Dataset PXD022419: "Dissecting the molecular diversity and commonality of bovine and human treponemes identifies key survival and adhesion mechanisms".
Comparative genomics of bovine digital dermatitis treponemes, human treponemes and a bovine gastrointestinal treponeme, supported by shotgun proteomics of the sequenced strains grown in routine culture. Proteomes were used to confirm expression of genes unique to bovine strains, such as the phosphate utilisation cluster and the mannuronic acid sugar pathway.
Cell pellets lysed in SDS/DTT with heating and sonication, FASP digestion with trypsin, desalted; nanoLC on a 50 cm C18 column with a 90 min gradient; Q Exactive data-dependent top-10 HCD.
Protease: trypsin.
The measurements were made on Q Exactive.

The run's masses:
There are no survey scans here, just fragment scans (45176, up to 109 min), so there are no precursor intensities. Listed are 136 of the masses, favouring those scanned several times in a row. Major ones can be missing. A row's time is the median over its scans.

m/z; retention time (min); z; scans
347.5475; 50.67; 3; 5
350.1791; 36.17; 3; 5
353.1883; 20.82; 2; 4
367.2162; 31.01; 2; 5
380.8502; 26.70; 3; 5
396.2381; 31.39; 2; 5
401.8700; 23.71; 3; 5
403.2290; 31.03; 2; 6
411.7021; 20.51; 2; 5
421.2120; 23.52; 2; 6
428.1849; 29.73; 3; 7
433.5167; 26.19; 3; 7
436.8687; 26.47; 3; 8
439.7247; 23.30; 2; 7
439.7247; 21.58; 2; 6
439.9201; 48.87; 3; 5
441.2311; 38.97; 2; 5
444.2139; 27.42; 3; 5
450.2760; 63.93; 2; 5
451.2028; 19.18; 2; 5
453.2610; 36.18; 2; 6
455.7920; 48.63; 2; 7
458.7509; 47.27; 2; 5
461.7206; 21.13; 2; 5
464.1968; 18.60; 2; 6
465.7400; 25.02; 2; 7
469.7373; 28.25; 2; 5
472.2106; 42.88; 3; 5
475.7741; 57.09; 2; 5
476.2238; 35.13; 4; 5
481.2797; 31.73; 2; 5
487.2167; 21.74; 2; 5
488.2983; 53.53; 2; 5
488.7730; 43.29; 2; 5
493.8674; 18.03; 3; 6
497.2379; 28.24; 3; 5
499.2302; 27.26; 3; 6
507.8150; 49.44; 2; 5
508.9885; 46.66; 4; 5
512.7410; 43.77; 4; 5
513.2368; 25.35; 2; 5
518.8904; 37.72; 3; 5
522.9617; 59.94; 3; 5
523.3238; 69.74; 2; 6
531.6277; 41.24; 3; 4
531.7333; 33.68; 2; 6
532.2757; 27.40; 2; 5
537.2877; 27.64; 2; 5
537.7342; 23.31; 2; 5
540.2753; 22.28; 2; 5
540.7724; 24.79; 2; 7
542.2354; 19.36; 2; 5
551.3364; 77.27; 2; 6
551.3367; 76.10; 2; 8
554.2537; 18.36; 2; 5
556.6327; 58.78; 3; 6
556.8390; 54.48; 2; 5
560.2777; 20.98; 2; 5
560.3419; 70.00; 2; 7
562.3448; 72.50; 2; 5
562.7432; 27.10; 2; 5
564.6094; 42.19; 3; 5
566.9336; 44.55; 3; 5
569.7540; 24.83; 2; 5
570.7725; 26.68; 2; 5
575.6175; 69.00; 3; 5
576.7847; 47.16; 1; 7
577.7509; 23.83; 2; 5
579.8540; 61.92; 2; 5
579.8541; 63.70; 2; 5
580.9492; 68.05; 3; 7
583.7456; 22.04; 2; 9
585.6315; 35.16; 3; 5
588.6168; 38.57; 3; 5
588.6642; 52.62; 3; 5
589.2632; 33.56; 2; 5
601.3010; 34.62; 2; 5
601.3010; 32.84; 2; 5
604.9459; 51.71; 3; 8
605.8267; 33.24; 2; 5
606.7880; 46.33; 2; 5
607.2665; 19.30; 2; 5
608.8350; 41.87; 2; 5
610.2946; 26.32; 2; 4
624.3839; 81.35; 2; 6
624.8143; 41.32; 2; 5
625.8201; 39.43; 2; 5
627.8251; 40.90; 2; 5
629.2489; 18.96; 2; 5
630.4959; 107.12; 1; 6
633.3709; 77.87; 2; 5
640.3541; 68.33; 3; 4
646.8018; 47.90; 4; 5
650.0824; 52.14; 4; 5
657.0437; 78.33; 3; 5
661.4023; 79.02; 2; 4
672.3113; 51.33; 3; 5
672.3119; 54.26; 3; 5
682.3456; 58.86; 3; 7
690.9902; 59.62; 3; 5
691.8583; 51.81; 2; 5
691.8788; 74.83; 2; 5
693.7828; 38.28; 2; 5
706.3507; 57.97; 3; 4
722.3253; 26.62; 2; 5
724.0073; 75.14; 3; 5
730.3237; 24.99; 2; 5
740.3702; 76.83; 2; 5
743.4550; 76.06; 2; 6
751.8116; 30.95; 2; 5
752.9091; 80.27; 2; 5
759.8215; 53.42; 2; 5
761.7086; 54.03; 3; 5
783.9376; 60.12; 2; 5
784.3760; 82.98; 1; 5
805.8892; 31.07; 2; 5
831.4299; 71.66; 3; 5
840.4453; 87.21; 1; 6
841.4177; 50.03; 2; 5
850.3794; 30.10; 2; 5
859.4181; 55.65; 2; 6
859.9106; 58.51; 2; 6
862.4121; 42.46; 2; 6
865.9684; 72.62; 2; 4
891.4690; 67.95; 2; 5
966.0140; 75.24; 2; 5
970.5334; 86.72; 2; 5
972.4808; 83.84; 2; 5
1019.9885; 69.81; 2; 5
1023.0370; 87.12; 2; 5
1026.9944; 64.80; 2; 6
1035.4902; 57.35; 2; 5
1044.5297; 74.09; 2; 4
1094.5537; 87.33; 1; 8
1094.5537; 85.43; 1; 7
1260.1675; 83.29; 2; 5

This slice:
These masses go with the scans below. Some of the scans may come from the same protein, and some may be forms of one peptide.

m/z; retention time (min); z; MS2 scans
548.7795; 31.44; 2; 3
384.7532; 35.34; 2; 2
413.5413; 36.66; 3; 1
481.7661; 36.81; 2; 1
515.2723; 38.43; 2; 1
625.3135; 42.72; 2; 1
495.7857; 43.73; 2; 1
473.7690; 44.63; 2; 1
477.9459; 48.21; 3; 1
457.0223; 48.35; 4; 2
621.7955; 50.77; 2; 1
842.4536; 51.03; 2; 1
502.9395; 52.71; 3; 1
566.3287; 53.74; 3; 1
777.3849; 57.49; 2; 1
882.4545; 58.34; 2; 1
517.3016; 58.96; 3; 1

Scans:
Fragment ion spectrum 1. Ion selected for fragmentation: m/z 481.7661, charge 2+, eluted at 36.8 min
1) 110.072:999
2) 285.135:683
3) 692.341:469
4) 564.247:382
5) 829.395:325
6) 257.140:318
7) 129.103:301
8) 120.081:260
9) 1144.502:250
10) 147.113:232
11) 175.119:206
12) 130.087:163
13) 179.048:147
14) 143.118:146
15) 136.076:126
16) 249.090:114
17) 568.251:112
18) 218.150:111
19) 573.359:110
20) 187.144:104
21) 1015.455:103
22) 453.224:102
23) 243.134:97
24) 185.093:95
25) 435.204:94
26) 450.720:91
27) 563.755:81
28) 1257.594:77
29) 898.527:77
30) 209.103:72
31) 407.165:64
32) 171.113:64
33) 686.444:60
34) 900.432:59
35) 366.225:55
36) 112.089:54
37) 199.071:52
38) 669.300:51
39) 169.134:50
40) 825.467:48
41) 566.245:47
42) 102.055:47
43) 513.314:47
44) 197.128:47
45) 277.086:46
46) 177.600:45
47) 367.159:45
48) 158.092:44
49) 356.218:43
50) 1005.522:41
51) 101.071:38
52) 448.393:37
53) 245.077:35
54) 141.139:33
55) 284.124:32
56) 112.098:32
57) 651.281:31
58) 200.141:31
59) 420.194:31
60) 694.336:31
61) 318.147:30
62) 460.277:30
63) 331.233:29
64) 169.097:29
Suggested sequence: M(ox)EIIELAK (prob. 0.90)
What each peak is:
- Imm-E, 102.055
- y1-H2O, 129.103
- y1-NH3, 130.087
- y1, 147.113
- y2-H2O, 200.141
- y2, 218.150
- a2, 249.090
- b2, 277.086
- y3, 331.233
- y4, 460.277
- y5, 573.359
- y6, 686.444
Probable second peptide in the scan: HFPADTLEDAHKEMER, 4+, precursor 482.23. Ions: y1 175.119, b2 285.135, y3 435.204, b4 453.224, y4 564.247, b5 568.251, b6 669.300, y5 692.341, y6 829.395, y7 900.432, y9 1144.502, y10 1257.594

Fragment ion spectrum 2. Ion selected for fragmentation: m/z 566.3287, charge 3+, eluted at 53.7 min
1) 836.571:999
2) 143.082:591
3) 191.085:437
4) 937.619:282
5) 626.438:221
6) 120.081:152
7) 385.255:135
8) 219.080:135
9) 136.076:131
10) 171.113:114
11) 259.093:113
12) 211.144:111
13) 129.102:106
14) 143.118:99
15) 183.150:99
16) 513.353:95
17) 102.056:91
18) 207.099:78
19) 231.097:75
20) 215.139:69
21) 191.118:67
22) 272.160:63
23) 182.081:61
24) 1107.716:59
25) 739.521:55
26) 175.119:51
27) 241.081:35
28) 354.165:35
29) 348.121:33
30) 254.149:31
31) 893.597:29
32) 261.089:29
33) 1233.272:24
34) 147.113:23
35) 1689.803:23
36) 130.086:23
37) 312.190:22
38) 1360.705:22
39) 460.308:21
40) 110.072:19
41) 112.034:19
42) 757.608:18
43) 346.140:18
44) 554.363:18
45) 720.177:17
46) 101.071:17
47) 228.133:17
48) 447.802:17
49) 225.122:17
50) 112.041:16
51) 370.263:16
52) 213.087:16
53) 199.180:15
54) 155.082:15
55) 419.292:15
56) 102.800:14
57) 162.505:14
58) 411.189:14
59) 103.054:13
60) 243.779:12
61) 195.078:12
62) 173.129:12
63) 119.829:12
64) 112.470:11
Suggested sequence: SMEELGITPIIKPIR (prob. 0.99)
What each peak is:
- Imm-E, 102.056
- int(LG-CO), 143.118
- int(LG), 171.113
- y1, 175.119
- int(PI-CO), 183.150
- a2, 191.085
- int(PI), 211.144
- int(IT), 215.139
- b2, 219.080
- int(EE-CO), 231.097
- int(EE-H2O), 241.081
- int(GIT-H2O), 254.149
- int(EE), 259.093
- int(ME), 261.089
- int(GIT), 272.160
- int(ITP), 312.190
- b3, 348.121
- y6(2+), 370.263
- y3, 385.255
- y8-H2O(2+), 460.308
- y4, 513.353
- y10(2+), 554.363
- y5, 626.438
- y6, 739.521
- y7, 836.571
- y8, 937.619
- y10, 1107.716

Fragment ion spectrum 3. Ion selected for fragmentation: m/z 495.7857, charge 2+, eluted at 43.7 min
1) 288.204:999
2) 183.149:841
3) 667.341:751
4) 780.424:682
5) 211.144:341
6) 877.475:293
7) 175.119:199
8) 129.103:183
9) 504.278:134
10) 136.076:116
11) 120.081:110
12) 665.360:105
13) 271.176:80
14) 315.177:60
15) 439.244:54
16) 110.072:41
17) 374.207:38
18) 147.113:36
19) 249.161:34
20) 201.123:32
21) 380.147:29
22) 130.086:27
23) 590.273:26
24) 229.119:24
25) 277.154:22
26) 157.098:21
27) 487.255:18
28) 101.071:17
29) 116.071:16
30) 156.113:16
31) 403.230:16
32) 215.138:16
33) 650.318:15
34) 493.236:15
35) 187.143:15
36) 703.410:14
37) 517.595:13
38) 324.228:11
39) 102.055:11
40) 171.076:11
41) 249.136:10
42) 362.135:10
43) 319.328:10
Suggested sequence: IPLYTDLR (prob. 0.99)
What each peak is:
- Imm-Y, 136.076
- y1, 175.119
- a2, 183.149
- int(DL-CO), 201.123
- b2, 211.144
- int(DL), 229.119
- int(LY-CO), 249.161
- y2-NH3, 271.176
- int(LY), 277.154
- y2, 288.204
- b3, 324.228
- int(YTD-H2O), 362.135
- int(PLY), 374.207
- int(YTD), 380.147
- y3, 403.230
- y7(2+), 439.244
- y4-NH3, 487.255
- y4, 504.278
- y5-NH3, 650.318
- y5, 667.341
- y6, 780.424
- y7, 877.475

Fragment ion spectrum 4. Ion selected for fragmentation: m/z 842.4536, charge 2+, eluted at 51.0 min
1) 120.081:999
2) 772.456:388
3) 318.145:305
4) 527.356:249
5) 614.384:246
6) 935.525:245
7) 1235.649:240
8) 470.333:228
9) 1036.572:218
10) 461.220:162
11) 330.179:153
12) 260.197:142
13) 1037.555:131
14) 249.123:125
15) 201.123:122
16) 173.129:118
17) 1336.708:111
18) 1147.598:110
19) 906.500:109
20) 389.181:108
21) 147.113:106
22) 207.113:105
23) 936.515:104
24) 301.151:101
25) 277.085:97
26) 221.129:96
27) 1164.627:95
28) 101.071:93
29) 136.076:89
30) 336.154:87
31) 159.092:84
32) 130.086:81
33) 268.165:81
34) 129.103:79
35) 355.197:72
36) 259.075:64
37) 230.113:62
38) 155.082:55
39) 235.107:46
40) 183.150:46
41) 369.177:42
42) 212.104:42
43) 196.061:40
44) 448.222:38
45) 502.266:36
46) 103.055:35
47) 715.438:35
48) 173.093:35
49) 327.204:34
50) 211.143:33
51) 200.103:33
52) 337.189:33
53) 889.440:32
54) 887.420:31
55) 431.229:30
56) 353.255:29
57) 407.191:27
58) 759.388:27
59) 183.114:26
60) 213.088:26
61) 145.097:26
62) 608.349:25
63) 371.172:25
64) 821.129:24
Suggested sequence: LSFTAQTYGTSGPLLK (prob. 0.99)
What each peak is:
- Imm-Q, 101.071
- Imm-F, 120.081
- y1-H2O, 129.103
- y1-NH3, 130.086
- Imm-Y, 136.076
- int(TA-CO), 145.097
- y1, 147.113
- int(GP), 155.082
- int(TA), 173.093
- a2, 173.129
- b2-H2O, 183.114
- int(PL-CO), 183.150
- int(AQ), 200.103
- b2, 201.123
- int(SF-CO), 207.113
- int(PL), 211.143
- int(QT-H2O), 212.104
- int(FT-CO), 221.129
- int(QT), 230.113
- int(SF), 235.107
- int(FT), 249.123
- y2, 260.197
- int(GPL), 268.165
- int(TAQ), 301.151
- int(SFT-H2O), 318.145
- b3-H2O, 330.179
- int(SFT), 336.154
- int(SGPL), 355.197
- int(SFTA), 407.191
- b4-H2O, 431.229
- int(FTAQ), 448.222
- y4, 470.333
- b5-H2O, 502.266
- y5, 527.356
- y6, 614.384
- y7, 715.438
- y8, 772.456
- y9, 935.525
- y10, 1036.572
- y11-NH3, 1147.598
- y11, 1164.627
- y12, 1235.649
- y13, 1336.708

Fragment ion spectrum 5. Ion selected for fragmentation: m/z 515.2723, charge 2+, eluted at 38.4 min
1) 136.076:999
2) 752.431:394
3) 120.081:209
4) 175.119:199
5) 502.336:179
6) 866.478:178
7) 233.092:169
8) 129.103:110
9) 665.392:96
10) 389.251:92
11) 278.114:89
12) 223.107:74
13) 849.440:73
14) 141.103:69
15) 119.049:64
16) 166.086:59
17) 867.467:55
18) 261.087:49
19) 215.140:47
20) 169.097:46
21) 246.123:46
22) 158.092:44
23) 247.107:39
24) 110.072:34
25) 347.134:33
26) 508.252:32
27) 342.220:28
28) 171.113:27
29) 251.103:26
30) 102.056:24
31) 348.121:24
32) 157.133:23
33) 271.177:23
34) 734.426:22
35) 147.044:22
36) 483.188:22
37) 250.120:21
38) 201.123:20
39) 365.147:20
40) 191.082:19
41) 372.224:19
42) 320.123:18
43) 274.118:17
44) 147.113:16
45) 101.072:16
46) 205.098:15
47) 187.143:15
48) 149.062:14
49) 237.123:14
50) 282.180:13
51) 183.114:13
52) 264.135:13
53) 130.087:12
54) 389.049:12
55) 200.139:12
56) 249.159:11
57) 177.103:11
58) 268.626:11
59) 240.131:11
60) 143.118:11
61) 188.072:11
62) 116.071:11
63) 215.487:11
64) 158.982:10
Suggested sequence: YNSYLTLR (prob. 0.99)
What each peak is:
- Imm-Y, 136.076
- y1-NH3, 158.092
- y1, 175.119
- int(LT-CO), 187.143
- int(LT), 215.140
- int(SY-CO), 223.107
- int(SY-H2O), 233.092
- a2, 250.120
- int(SY), 251.103
- b2-NH3, 261.087
- y2-NH3, 271.177
- b2, 278.114
- b3-H2O, 347.134
- b3-NH3, 348.121
- b3, 365.147
- y3-NH3, 372.224
- y3, 389.251
- y4, 502.336
- y6-H2O, 734.426
- y6, 752.431
- y7-NH3, 849.440
- y7, 866.478

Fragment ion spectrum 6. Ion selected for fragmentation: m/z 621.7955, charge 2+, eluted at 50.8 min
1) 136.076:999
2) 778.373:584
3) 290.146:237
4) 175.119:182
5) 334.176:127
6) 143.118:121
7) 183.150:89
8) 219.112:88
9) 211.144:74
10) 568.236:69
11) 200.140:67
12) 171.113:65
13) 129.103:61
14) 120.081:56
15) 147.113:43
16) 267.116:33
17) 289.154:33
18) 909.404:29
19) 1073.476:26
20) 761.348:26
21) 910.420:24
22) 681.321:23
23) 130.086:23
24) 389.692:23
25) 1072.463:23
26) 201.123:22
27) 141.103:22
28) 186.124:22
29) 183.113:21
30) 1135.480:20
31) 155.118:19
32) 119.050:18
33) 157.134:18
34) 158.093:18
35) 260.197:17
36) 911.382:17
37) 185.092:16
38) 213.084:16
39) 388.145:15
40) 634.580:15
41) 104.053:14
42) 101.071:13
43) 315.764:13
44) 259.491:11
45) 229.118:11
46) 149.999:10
Suggested sequence: GLYMPLYDDR (prob. 0.99)
What each peak is:
- Imm-M, 104.053
- Imm-Y, 136.076
- a2, 143.118
- y1-NH3, 158.093
- b2, 171.113
- y1, 175.119
- int(PL-CO), 183.150
- int(PL), 211.144
- y2, 290.146
- b3, 334.176
- y3-NH3, 388.145
- y6(2+), 389.692
- y4, 568.236
- y5, 681.321
- y6-NH3, 761.348
- y6, 778.373

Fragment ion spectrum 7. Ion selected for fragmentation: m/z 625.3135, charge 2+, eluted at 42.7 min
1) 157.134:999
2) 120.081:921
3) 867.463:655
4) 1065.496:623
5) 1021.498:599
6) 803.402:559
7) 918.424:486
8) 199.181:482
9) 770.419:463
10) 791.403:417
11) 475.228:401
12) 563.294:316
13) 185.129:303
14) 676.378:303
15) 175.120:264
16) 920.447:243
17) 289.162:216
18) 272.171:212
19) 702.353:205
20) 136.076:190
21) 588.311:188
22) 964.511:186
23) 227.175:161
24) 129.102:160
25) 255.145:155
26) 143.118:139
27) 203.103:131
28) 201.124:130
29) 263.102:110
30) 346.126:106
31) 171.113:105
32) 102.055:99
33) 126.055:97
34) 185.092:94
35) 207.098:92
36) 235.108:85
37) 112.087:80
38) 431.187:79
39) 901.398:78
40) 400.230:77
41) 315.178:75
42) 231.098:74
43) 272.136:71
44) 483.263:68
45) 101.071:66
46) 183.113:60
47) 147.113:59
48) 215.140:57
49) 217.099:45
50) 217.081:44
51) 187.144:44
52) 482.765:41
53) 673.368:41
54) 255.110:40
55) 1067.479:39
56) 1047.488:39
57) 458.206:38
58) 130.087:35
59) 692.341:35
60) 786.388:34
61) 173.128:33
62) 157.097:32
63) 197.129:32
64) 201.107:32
Suggested sequence: AIFDTNLGENR (prob. 0.99)
What each peak is:
- Imm-E, 102.055
- Imm-R-NH3, 112.087
- Imm-F, 120.081
- int(LG-CO), 143.118
- a2, 157.134
- int(LG), 171.113
- y1, 175.120
- b2, 185.129
- int(DT), 217.081
- int(FD-CO), 235.108
- int(FD), 263.102
- y2-NH3, 272.136
- y2, 289.162
- y4, 475.228
- y5, 588.311
- y6, 702.353
- y7, 803.402
- y8-NH3, 901.398
- y8, 918.424
- y9-H2O, 1047.488
- y9, 1065.496
Probable second peptide in the scan: LLTEDIYQPR, 2+, precursor 624.34. Ions: b2 227.175, y2 272.171, y3 400.230, y4 563.294, y5 676.378, y6 791.403, y7 920.447, y8 1021.498

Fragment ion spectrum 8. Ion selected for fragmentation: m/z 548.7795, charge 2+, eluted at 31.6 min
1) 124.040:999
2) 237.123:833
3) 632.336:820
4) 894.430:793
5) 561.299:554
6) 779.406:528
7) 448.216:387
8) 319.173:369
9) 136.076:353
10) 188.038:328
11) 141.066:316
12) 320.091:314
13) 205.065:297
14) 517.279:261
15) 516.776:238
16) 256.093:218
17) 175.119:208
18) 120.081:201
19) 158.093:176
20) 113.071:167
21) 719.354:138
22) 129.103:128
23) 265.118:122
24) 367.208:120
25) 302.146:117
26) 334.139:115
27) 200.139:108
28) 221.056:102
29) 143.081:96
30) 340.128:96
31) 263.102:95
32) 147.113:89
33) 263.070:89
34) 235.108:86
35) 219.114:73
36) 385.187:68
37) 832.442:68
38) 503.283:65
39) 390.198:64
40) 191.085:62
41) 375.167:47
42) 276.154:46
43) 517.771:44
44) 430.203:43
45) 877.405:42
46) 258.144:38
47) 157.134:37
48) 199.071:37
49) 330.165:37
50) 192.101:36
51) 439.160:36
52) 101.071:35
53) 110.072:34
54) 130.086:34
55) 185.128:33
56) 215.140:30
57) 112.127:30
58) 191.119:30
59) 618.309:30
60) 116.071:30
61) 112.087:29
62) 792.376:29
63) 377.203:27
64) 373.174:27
Suggested sequence: TYITDINEK (prob. 0.99)
What each peak is:
- y1-H2O, 129.103
- y1-NH3, 130.086
- Imm-Y, 136.076
- y1, 147.113
- a2, 237.123
- y2-H2O, 258.144
- b2, 265.118
- y2, 276.154
- y3-NH3, 373.174
- y3, 390.198
- y4, 503.283
- y5, 618.309
- y6, 719.354
- y7, 832.442
Probable second peptide in the scan: GM(ox)DFAIESGR, 2+, precursor 549.75. Ions: y1 175.119, b2 205.065, y3 319.173, b3 320.091, y4 448.216, y5 561.299, y6 632.336, y7 779.406, y8 894.430

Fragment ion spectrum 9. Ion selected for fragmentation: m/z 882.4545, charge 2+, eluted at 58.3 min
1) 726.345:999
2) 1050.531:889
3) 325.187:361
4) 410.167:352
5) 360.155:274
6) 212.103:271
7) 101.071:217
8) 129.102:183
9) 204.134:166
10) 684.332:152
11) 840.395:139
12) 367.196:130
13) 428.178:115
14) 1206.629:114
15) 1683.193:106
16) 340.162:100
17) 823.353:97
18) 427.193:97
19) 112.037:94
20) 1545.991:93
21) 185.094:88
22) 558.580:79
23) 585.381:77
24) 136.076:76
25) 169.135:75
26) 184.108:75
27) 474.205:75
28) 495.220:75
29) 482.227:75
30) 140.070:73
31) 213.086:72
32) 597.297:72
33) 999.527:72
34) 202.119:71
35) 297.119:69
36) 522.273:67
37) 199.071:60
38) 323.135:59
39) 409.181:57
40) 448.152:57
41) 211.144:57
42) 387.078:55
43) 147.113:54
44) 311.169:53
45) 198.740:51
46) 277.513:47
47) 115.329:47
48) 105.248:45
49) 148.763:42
Suggested sequence: QTQSLGVPINPFDYGK (prob. 0.99)
What each peak is:
- a1, 101.071
- y1-H2O, 129.102
- Imm-Y, 136.076
- y1, 147.113
- a2, 202.119
- y2, 204.134
- int(PI), 211.144
- b2-H2O, 212.103
- b2-NH3, 213.086
- int(PIN), 325.187
- b3-H2O, 340.162
- int(PFD), 360.155
- y3, 367.196
- b4-H2O, 427.193
- b4-NH3, 428.178
- y4, 482.227
- b6-H2O, 597.297
- y6, 726.345
- y7-NH3, 823.353
- y7, 840.395
- y9, 1050.531
- y11, 1206.629

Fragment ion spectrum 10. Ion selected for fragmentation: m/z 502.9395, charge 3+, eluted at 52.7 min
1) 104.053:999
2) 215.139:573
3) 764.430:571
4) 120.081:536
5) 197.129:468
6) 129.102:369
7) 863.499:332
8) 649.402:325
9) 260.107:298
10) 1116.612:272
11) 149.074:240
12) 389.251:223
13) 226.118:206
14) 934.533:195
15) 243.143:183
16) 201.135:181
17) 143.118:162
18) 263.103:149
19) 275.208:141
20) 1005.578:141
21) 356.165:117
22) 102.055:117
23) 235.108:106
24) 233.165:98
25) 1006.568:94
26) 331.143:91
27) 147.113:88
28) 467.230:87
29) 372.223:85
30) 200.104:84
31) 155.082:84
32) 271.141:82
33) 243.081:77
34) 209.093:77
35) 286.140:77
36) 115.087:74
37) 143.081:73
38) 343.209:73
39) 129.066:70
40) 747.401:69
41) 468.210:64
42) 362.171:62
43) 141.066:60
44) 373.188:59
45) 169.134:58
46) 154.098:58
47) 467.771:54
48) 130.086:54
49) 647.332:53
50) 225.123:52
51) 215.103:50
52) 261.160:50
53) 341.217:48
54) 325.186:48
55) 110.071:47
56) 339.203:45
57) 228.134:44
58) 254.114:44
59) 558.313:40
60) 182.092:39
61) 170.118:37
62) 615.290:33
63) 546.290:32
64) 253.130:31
Suggested sequence: ELMQAAVDFLNKK (prob. 0.99)
What each peak is:
- a1, 102.055
- Imm-M, 104.053
- int(AA-CO), 115.087
- Imm-F, 120.081
- y1-H2O, 129.102
- y1-NH3, 130.086
- int(AA), 143.081
- y1, 147.113
- int(QA), 200.104
- int(VD), 215.103
- a2, 215.139
- b2-H2O, 225.123
- int(LN), 228.134
- int(FL-CO), 233.165
- int(DF-CO), 235.108
- int(NK), 243.143
- int(MQ), 260.107
- int(FL), 261.160
- int(DF), 263.103
- int(QAA), 271.141
- y2, 275.208
- int(AVD), 286.140
- int(MQA), 331.143
- b3-H2O, 356.165
- int(VDF), 362.171
- y3-NH3, 372.223
- int(LMQ), 373.188
- y3, 389.251
- y8(2+), 467.771
- y10-H2O(2+), 558.313
- y5, 649.402
- y6-NH3, 747.401
- y6, 764.430
- y7, 863.499
- y8, 934.533
- y9, 1005.578
- y10-NH3, 1116.612

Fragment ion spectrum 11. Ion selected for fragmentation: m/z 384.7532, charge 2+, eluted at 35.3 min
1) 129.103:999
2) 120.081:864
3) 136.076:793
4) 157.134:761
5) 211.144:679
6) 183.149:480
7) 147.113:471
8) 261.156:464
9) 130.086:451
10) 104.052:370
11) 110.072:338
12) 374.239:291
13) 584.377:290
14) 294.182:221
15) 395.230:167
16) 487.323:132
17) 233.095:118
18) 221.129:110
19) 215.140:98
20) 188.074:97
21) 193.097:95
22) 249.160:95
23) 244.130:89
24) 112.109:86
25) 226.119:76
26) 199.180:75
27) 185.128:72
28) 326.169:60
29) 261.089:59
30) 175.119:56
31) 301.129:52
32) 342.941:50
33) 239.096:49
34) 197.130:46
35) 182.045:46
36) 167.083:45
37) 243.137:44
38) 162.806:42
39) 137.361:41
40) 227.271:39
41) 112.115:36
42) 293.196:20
Suggested sequence: ALPLINK (prob. 0.90)
What each peak is:
- y1-H2O, 129.103
- y1-NH3, 130.086
- y1, 147.113
- a2, 157.134
- b2, 185.128
- y2-NH3, 244.130
- y2, 261.156
- y3, 374.239
- y4, 487.323
- y5, 584.377

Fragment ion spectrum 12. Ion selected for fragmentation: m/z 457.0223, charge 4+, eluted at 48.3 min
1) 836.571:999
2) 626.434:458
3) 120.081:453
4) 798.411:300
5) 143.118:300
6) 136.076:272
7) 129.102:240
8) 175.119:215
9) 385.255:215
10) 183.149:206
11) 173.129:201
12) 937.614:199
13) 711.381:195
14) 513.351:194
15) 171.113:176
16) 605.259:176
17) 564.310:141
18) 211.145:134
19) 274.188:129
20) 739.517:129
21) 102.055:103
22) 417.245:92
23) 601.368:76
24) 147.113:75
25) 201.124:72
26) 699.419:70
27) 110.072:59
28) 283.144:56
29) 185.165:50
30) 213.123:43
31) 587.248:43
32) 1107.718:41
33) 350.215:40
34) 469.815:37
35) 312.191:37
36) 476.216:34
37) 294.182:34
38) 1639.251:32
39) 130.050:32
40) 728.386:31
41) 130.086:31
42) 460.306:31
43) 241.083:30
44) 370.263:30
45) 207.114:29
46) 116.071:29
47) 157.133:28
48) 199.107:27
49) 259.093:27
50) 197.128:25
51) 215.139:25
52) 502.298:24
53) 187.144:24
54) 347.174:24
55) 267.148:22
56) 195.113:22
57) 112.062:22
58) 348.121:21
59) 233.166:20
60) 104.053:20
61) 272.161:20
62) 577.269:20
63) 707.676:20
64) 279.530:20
Compared with scan 2, this peptide measures about 128.10 Da heavier. Shared peaks include scan 2's y3, y4, y5, y6, y6(2+), y7, y8 and y10. Shifted by that mass: that scan's b2 to 347.174 (b3 here), b3 to 476.216 (b4 here).
Suggested sequence: KSMEELGITPIIKPIR (prob. 0.99)
What each peak is:
- Imm-E, 102.055
- Imm-M, 104.053
- int(LG-CO), 143.118
- int(LG), 171.113
- y1, 175.119
- int(PI-CO), 183.149
- int(IT-CO), 187.144
- int(IT-H2O), 197.128
- b2-NH3, 199.107
- int(PI), 211.145
- int(IT), 215.139
- int(EE-H2O), 241.083
- int(EE), 259.093
- int(GIT), 272.161
- y7(3+), 279.530
- int(ITP-H2O), 294.182
- int(ITP), 312.191
- b3, 347.174
- int(SME), 348.121
- y6(2+), 370.263
- y3, 385.255
- y8-H2O(2+), 460.306
- b4, 476.216
- y4, 513.351
- b5-H2O, 587.248
- b5, 605.259
- y5, 626.434
- y6, 739.517
- y7, 836.571
- y8, 937.614
- y10, 1107.718

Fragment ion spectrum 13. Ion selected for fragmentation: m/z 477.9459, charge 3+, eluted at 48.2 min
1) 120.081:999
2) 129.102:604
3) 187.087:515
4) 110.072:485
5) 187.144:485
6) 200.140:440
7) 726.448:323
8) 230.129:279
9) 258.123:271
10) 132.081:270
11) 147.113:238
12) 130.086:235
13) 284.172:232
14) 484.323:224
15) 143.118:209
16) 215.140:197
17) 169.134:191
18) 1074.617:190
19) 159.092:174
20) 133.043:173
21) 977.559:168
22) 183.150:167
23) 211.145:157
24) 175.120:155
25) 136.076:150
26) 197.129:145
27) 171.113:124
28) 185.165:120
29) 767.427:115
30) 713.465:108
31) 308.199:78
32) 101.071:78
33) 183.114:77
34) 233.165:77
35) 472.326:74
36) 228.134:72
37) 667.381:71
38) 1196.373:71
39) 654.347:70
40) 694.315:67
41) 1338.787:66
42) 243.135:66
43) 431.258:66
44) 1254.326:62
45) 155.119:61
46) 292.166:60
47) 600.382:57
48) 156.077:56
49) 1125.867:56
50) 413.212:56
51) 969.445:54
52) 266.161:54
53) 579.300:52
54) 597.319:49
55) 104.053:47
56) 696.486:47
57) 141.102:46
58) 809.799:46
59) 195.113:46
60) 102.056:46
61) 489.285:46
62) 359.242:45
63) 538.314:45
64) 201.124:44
Suggested sequence: not identified

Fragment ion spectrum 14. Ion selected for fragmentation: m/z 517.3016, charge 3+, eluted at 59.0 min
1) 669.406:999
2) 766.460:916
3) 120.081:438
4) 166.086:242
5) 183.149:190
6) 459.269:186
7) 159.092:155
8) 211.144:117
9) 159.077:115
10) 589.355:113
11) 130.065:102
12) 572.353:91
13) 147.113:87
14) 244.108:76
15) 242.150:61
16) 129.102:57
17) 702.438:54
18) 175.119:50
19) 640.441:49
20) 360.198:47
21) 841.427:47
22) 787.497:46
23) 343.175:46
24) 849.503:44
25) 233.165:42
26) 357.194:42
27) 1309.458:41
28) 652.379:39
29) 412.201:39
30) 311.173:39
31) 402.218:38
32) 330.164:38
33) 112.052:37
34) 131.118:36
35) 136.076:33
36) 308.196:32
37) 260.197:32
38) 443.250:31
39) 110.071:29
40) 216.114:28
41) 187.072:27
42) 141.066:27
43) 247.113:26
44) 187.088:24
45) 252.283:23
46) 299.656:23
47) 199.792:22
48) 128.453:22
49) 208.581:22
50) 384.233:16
Suggested sequence: LQSVGWIPPIVQGR (prob. 0.99)
What each peak is:
- Imm-W, 159.092
- y1, 175.119
- int(IP-CO), 183.149
- int(IP), 211.144
- int(GW-CO), 216.114
- b2, 242.150
- int(GW), 244.108
- int(IPP), 308.196
- b3-H2O, 311.173
- y3-NH3, 343.175
- int(GWI), 357.194
- y3, 360.198
- y4, 459.269
- y5, 572.353
- y6-NH3, 652.379
- y6, 669.406
- y7, 766.460

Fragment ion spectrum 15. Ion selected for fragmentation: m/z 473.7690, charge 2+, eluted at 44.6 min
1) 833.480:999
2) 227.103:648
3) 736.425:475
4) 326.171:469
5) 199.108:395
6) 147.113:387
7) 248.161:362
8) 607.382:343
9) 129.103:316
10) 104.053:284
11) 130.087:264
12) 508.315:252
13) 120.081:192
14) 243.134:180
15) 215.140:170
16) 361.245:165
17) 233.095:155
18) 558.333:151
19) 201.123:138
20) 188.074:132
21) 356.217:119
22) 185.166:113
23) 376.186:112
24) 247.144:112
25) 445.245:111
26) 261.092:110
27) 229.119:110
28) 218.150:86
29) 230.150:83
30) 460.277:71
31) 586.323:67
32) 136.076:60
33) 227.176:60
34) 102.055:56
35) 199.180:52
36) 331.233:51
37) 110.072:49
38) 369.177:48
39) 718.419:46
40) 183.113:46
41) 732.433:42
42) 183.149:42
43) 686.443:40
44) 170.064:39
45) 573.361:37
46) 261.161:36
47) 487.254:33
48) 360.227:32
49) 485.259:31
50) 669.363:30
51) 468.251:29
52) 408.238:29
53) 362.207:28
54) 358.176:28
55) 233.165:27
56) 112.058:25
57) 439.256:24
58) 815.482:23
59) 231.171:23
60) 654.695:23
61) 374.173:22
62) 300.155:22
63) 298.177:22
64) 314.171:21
Against scan 1, this peptide measures about 15.99 Da lighter. Shared peaks include that scan's y1, y2, y3, y4, y5 and y6. Shifted by that mass: that scan's b2 to 261.092.
Suggested sequence: MEIIELAK (prob. 0.99)
What each peak is:
- Imm-E, 102.055
- Imm-M, 104.053
- y1-H2O, 129.103
- y1-NH3, 130.087
- y1, 147.113
- y2-NH3, 201.123
- y2, 218.150
- a2, 233.095
- b2, 261.092
- y3, 331.233
- b3, 374.173
- y4, 460.277
- b4, 487.254
- y5, 573.361
- y6, 686.443
- y7, 815.482

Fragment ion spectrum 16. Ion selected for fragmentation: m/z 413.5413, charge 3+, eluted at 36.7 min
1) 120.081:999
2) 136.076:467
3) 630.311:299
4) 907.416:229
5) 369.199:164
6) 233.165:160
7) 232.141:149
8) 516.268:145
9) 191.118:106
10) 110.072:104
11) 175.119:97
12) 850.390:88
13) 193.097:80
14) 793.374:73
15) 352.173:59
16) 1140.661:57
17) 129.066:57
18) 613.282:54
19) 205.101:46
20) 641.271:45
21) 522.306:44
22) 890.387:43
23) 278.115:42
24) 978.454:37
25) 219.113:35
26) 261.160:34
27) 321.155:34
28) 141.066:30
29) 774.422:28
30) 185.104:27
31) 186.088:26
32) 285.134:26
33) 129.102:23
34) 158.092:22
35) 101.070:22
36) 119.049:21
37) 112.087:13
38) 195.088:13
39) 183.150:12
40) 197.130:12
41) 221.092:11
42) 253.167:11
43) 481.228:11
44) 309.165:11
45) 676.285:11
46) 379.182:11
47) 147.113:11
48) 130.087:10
Suggested sequence: IFAGGYNFHGR (prob. 0.99)
What each peak is:
- int(AG-CO), 101.070
- Imm-H, 110.072
- Imm-R-NH3, 112.087
- Imm-F, 120.081
- int(AG), 129.066
- Imm-Y, 136.076
- y1-NH3, 158.092
- y1, 175.119
- y3(2+), 185.104
- int(AGG), 186.088
- int(FA-CO), 191.118
- int(GY-CO), 193.097
- int(HG), 195.088
- int(FA), 219.113
- int(GY), 221.092
- y2, 232.141
- a2, 233.165
- b2, 261.160
- int(YN), 278.115
- int(FH), 285.134
- y3-NH3, 352.173
- y3, 369.199
- y4, 516.268
- y5-NH3, 613.282
- y5, 630.311
- y6, 793.374
- y7, 850.390
- y8-NH3, 890.387
- y8, 907.416
- y9, 978.454

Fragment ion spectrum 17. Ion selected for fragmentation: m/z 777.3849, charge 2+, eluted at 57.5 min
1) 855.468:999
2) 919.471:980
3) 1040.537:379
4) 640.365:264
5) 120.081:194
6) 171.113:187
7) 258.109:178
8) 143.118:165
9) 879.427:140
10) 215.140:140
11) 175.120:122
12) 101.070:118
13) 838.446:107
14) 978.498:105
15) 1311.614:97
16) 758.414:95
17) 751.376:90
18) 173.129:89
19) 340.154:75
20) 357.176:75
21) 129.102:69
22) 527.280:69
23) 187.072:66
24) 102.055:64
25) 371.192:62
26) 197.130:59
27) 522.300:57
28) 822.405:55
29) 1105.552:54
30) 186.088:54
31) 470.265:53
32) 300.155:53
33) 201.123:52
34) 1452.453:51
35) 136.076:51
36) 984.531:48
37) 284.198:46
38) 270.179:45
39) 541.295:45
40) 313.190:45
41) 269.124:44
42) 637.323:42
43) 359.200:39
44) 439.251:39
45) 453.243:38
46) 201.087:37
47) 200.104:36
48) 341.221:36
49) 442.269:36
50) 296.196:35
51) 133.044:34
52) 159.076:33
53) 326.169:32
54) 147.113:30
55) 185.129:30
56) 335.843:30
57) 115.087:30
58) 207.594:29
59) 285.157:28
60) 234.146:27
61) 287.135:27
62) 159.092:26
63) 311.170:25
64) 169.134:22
Suggested sequence: EIDAFVQNDFSLR (prob. 0.99)
What each peak is:
- Imm-Q, 101.070
- a1, 102.055
- Imm-F, 120.081
- y1, 175.120
- a2, 215.140
- b3-H2O, 340.154
- y4, 522.300
- y5, 637.323
- y6, 751.376
- y7, 879.427
- y8, 978.498
- y11, 1311.614

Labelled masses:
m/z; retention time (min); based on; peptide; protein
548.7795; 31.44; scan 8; TYITDINEK; ABC-2 type transporter transmembrane domain-containing protein (S5ZT38)
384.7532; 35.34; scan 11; ALPLINK; ABC-2 type transporter transmembrane domain-containing protein (S5ZT38)
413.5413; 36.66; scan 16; IFAGGYNFHGR; pepT
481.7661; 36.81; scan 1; M(ox)EIIELAK; pepT
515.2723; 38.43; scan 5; YNSYLTLR; ABC-2 type transporter transmembrane domain-containing protein (S5ZT38)
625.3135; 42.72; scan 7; AIFDTNLGENR; Uncharacterized protein (S6A3J8)
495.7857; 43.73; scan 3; IPLYTDLR; Uncharacterized protein (S6A3J8)
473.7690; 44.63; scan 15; MEIIELAK; pepT
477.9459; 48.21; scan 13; no label; -
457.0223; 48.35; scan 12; KSMEELGITPIIKPIR; pepT
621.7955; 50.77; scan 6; GLYMPLYDDR; Uncharacterized protein (S6A3J8)
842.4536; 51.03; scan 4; LSFTAQTYGTSGPLLK; Uncharacterized protein (S6A3J8)
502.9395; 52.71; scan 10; ELMQAAVDFLNKK; pepT
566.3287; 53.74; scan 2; SMEELGITPIIKPIR; pepT
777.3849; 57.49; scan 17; EIDAFVQNDFSLR; ABC-2 type transporter transmembrane domain-containing protein (S5ZT38)
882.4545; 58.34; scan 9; QTQSLGVPINPFDYGK; ABC-2 type transporter transmembrane domain-containing protein (S5ZT38)
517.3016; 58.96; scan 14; LQSVGWIPPIVQGR; Uncharacterized protein (S6A3J8)

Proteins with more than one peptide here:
- Scans 1, 2, 10, 12, 15 and 16: 5 peptides of Peptidase T (pepT, S5ZNZ6, Treponema pedis). These scans cover residues 298-310, 334-357 and 375-385 of its 410 residues.
- Scans 3, 4, 6, 7 and 14: 5 peptides of Uncharacterized protein (TPE_1130, S6A3J8, Treponema pedis). These scans cover residues 56-65, 117-132, 151-161, 163-170 and 221-234 of its 355 residues.
- Scans 5, 8, 9, 11 and 17: 5 peptides of ABC-2 type transporter transmembrane domain-containing protein (TPE_0789, S5ZT38, Treponema pedis). These scans cover residues 8-15, 87-99, 119-143 and 290-296 of its 349 residues.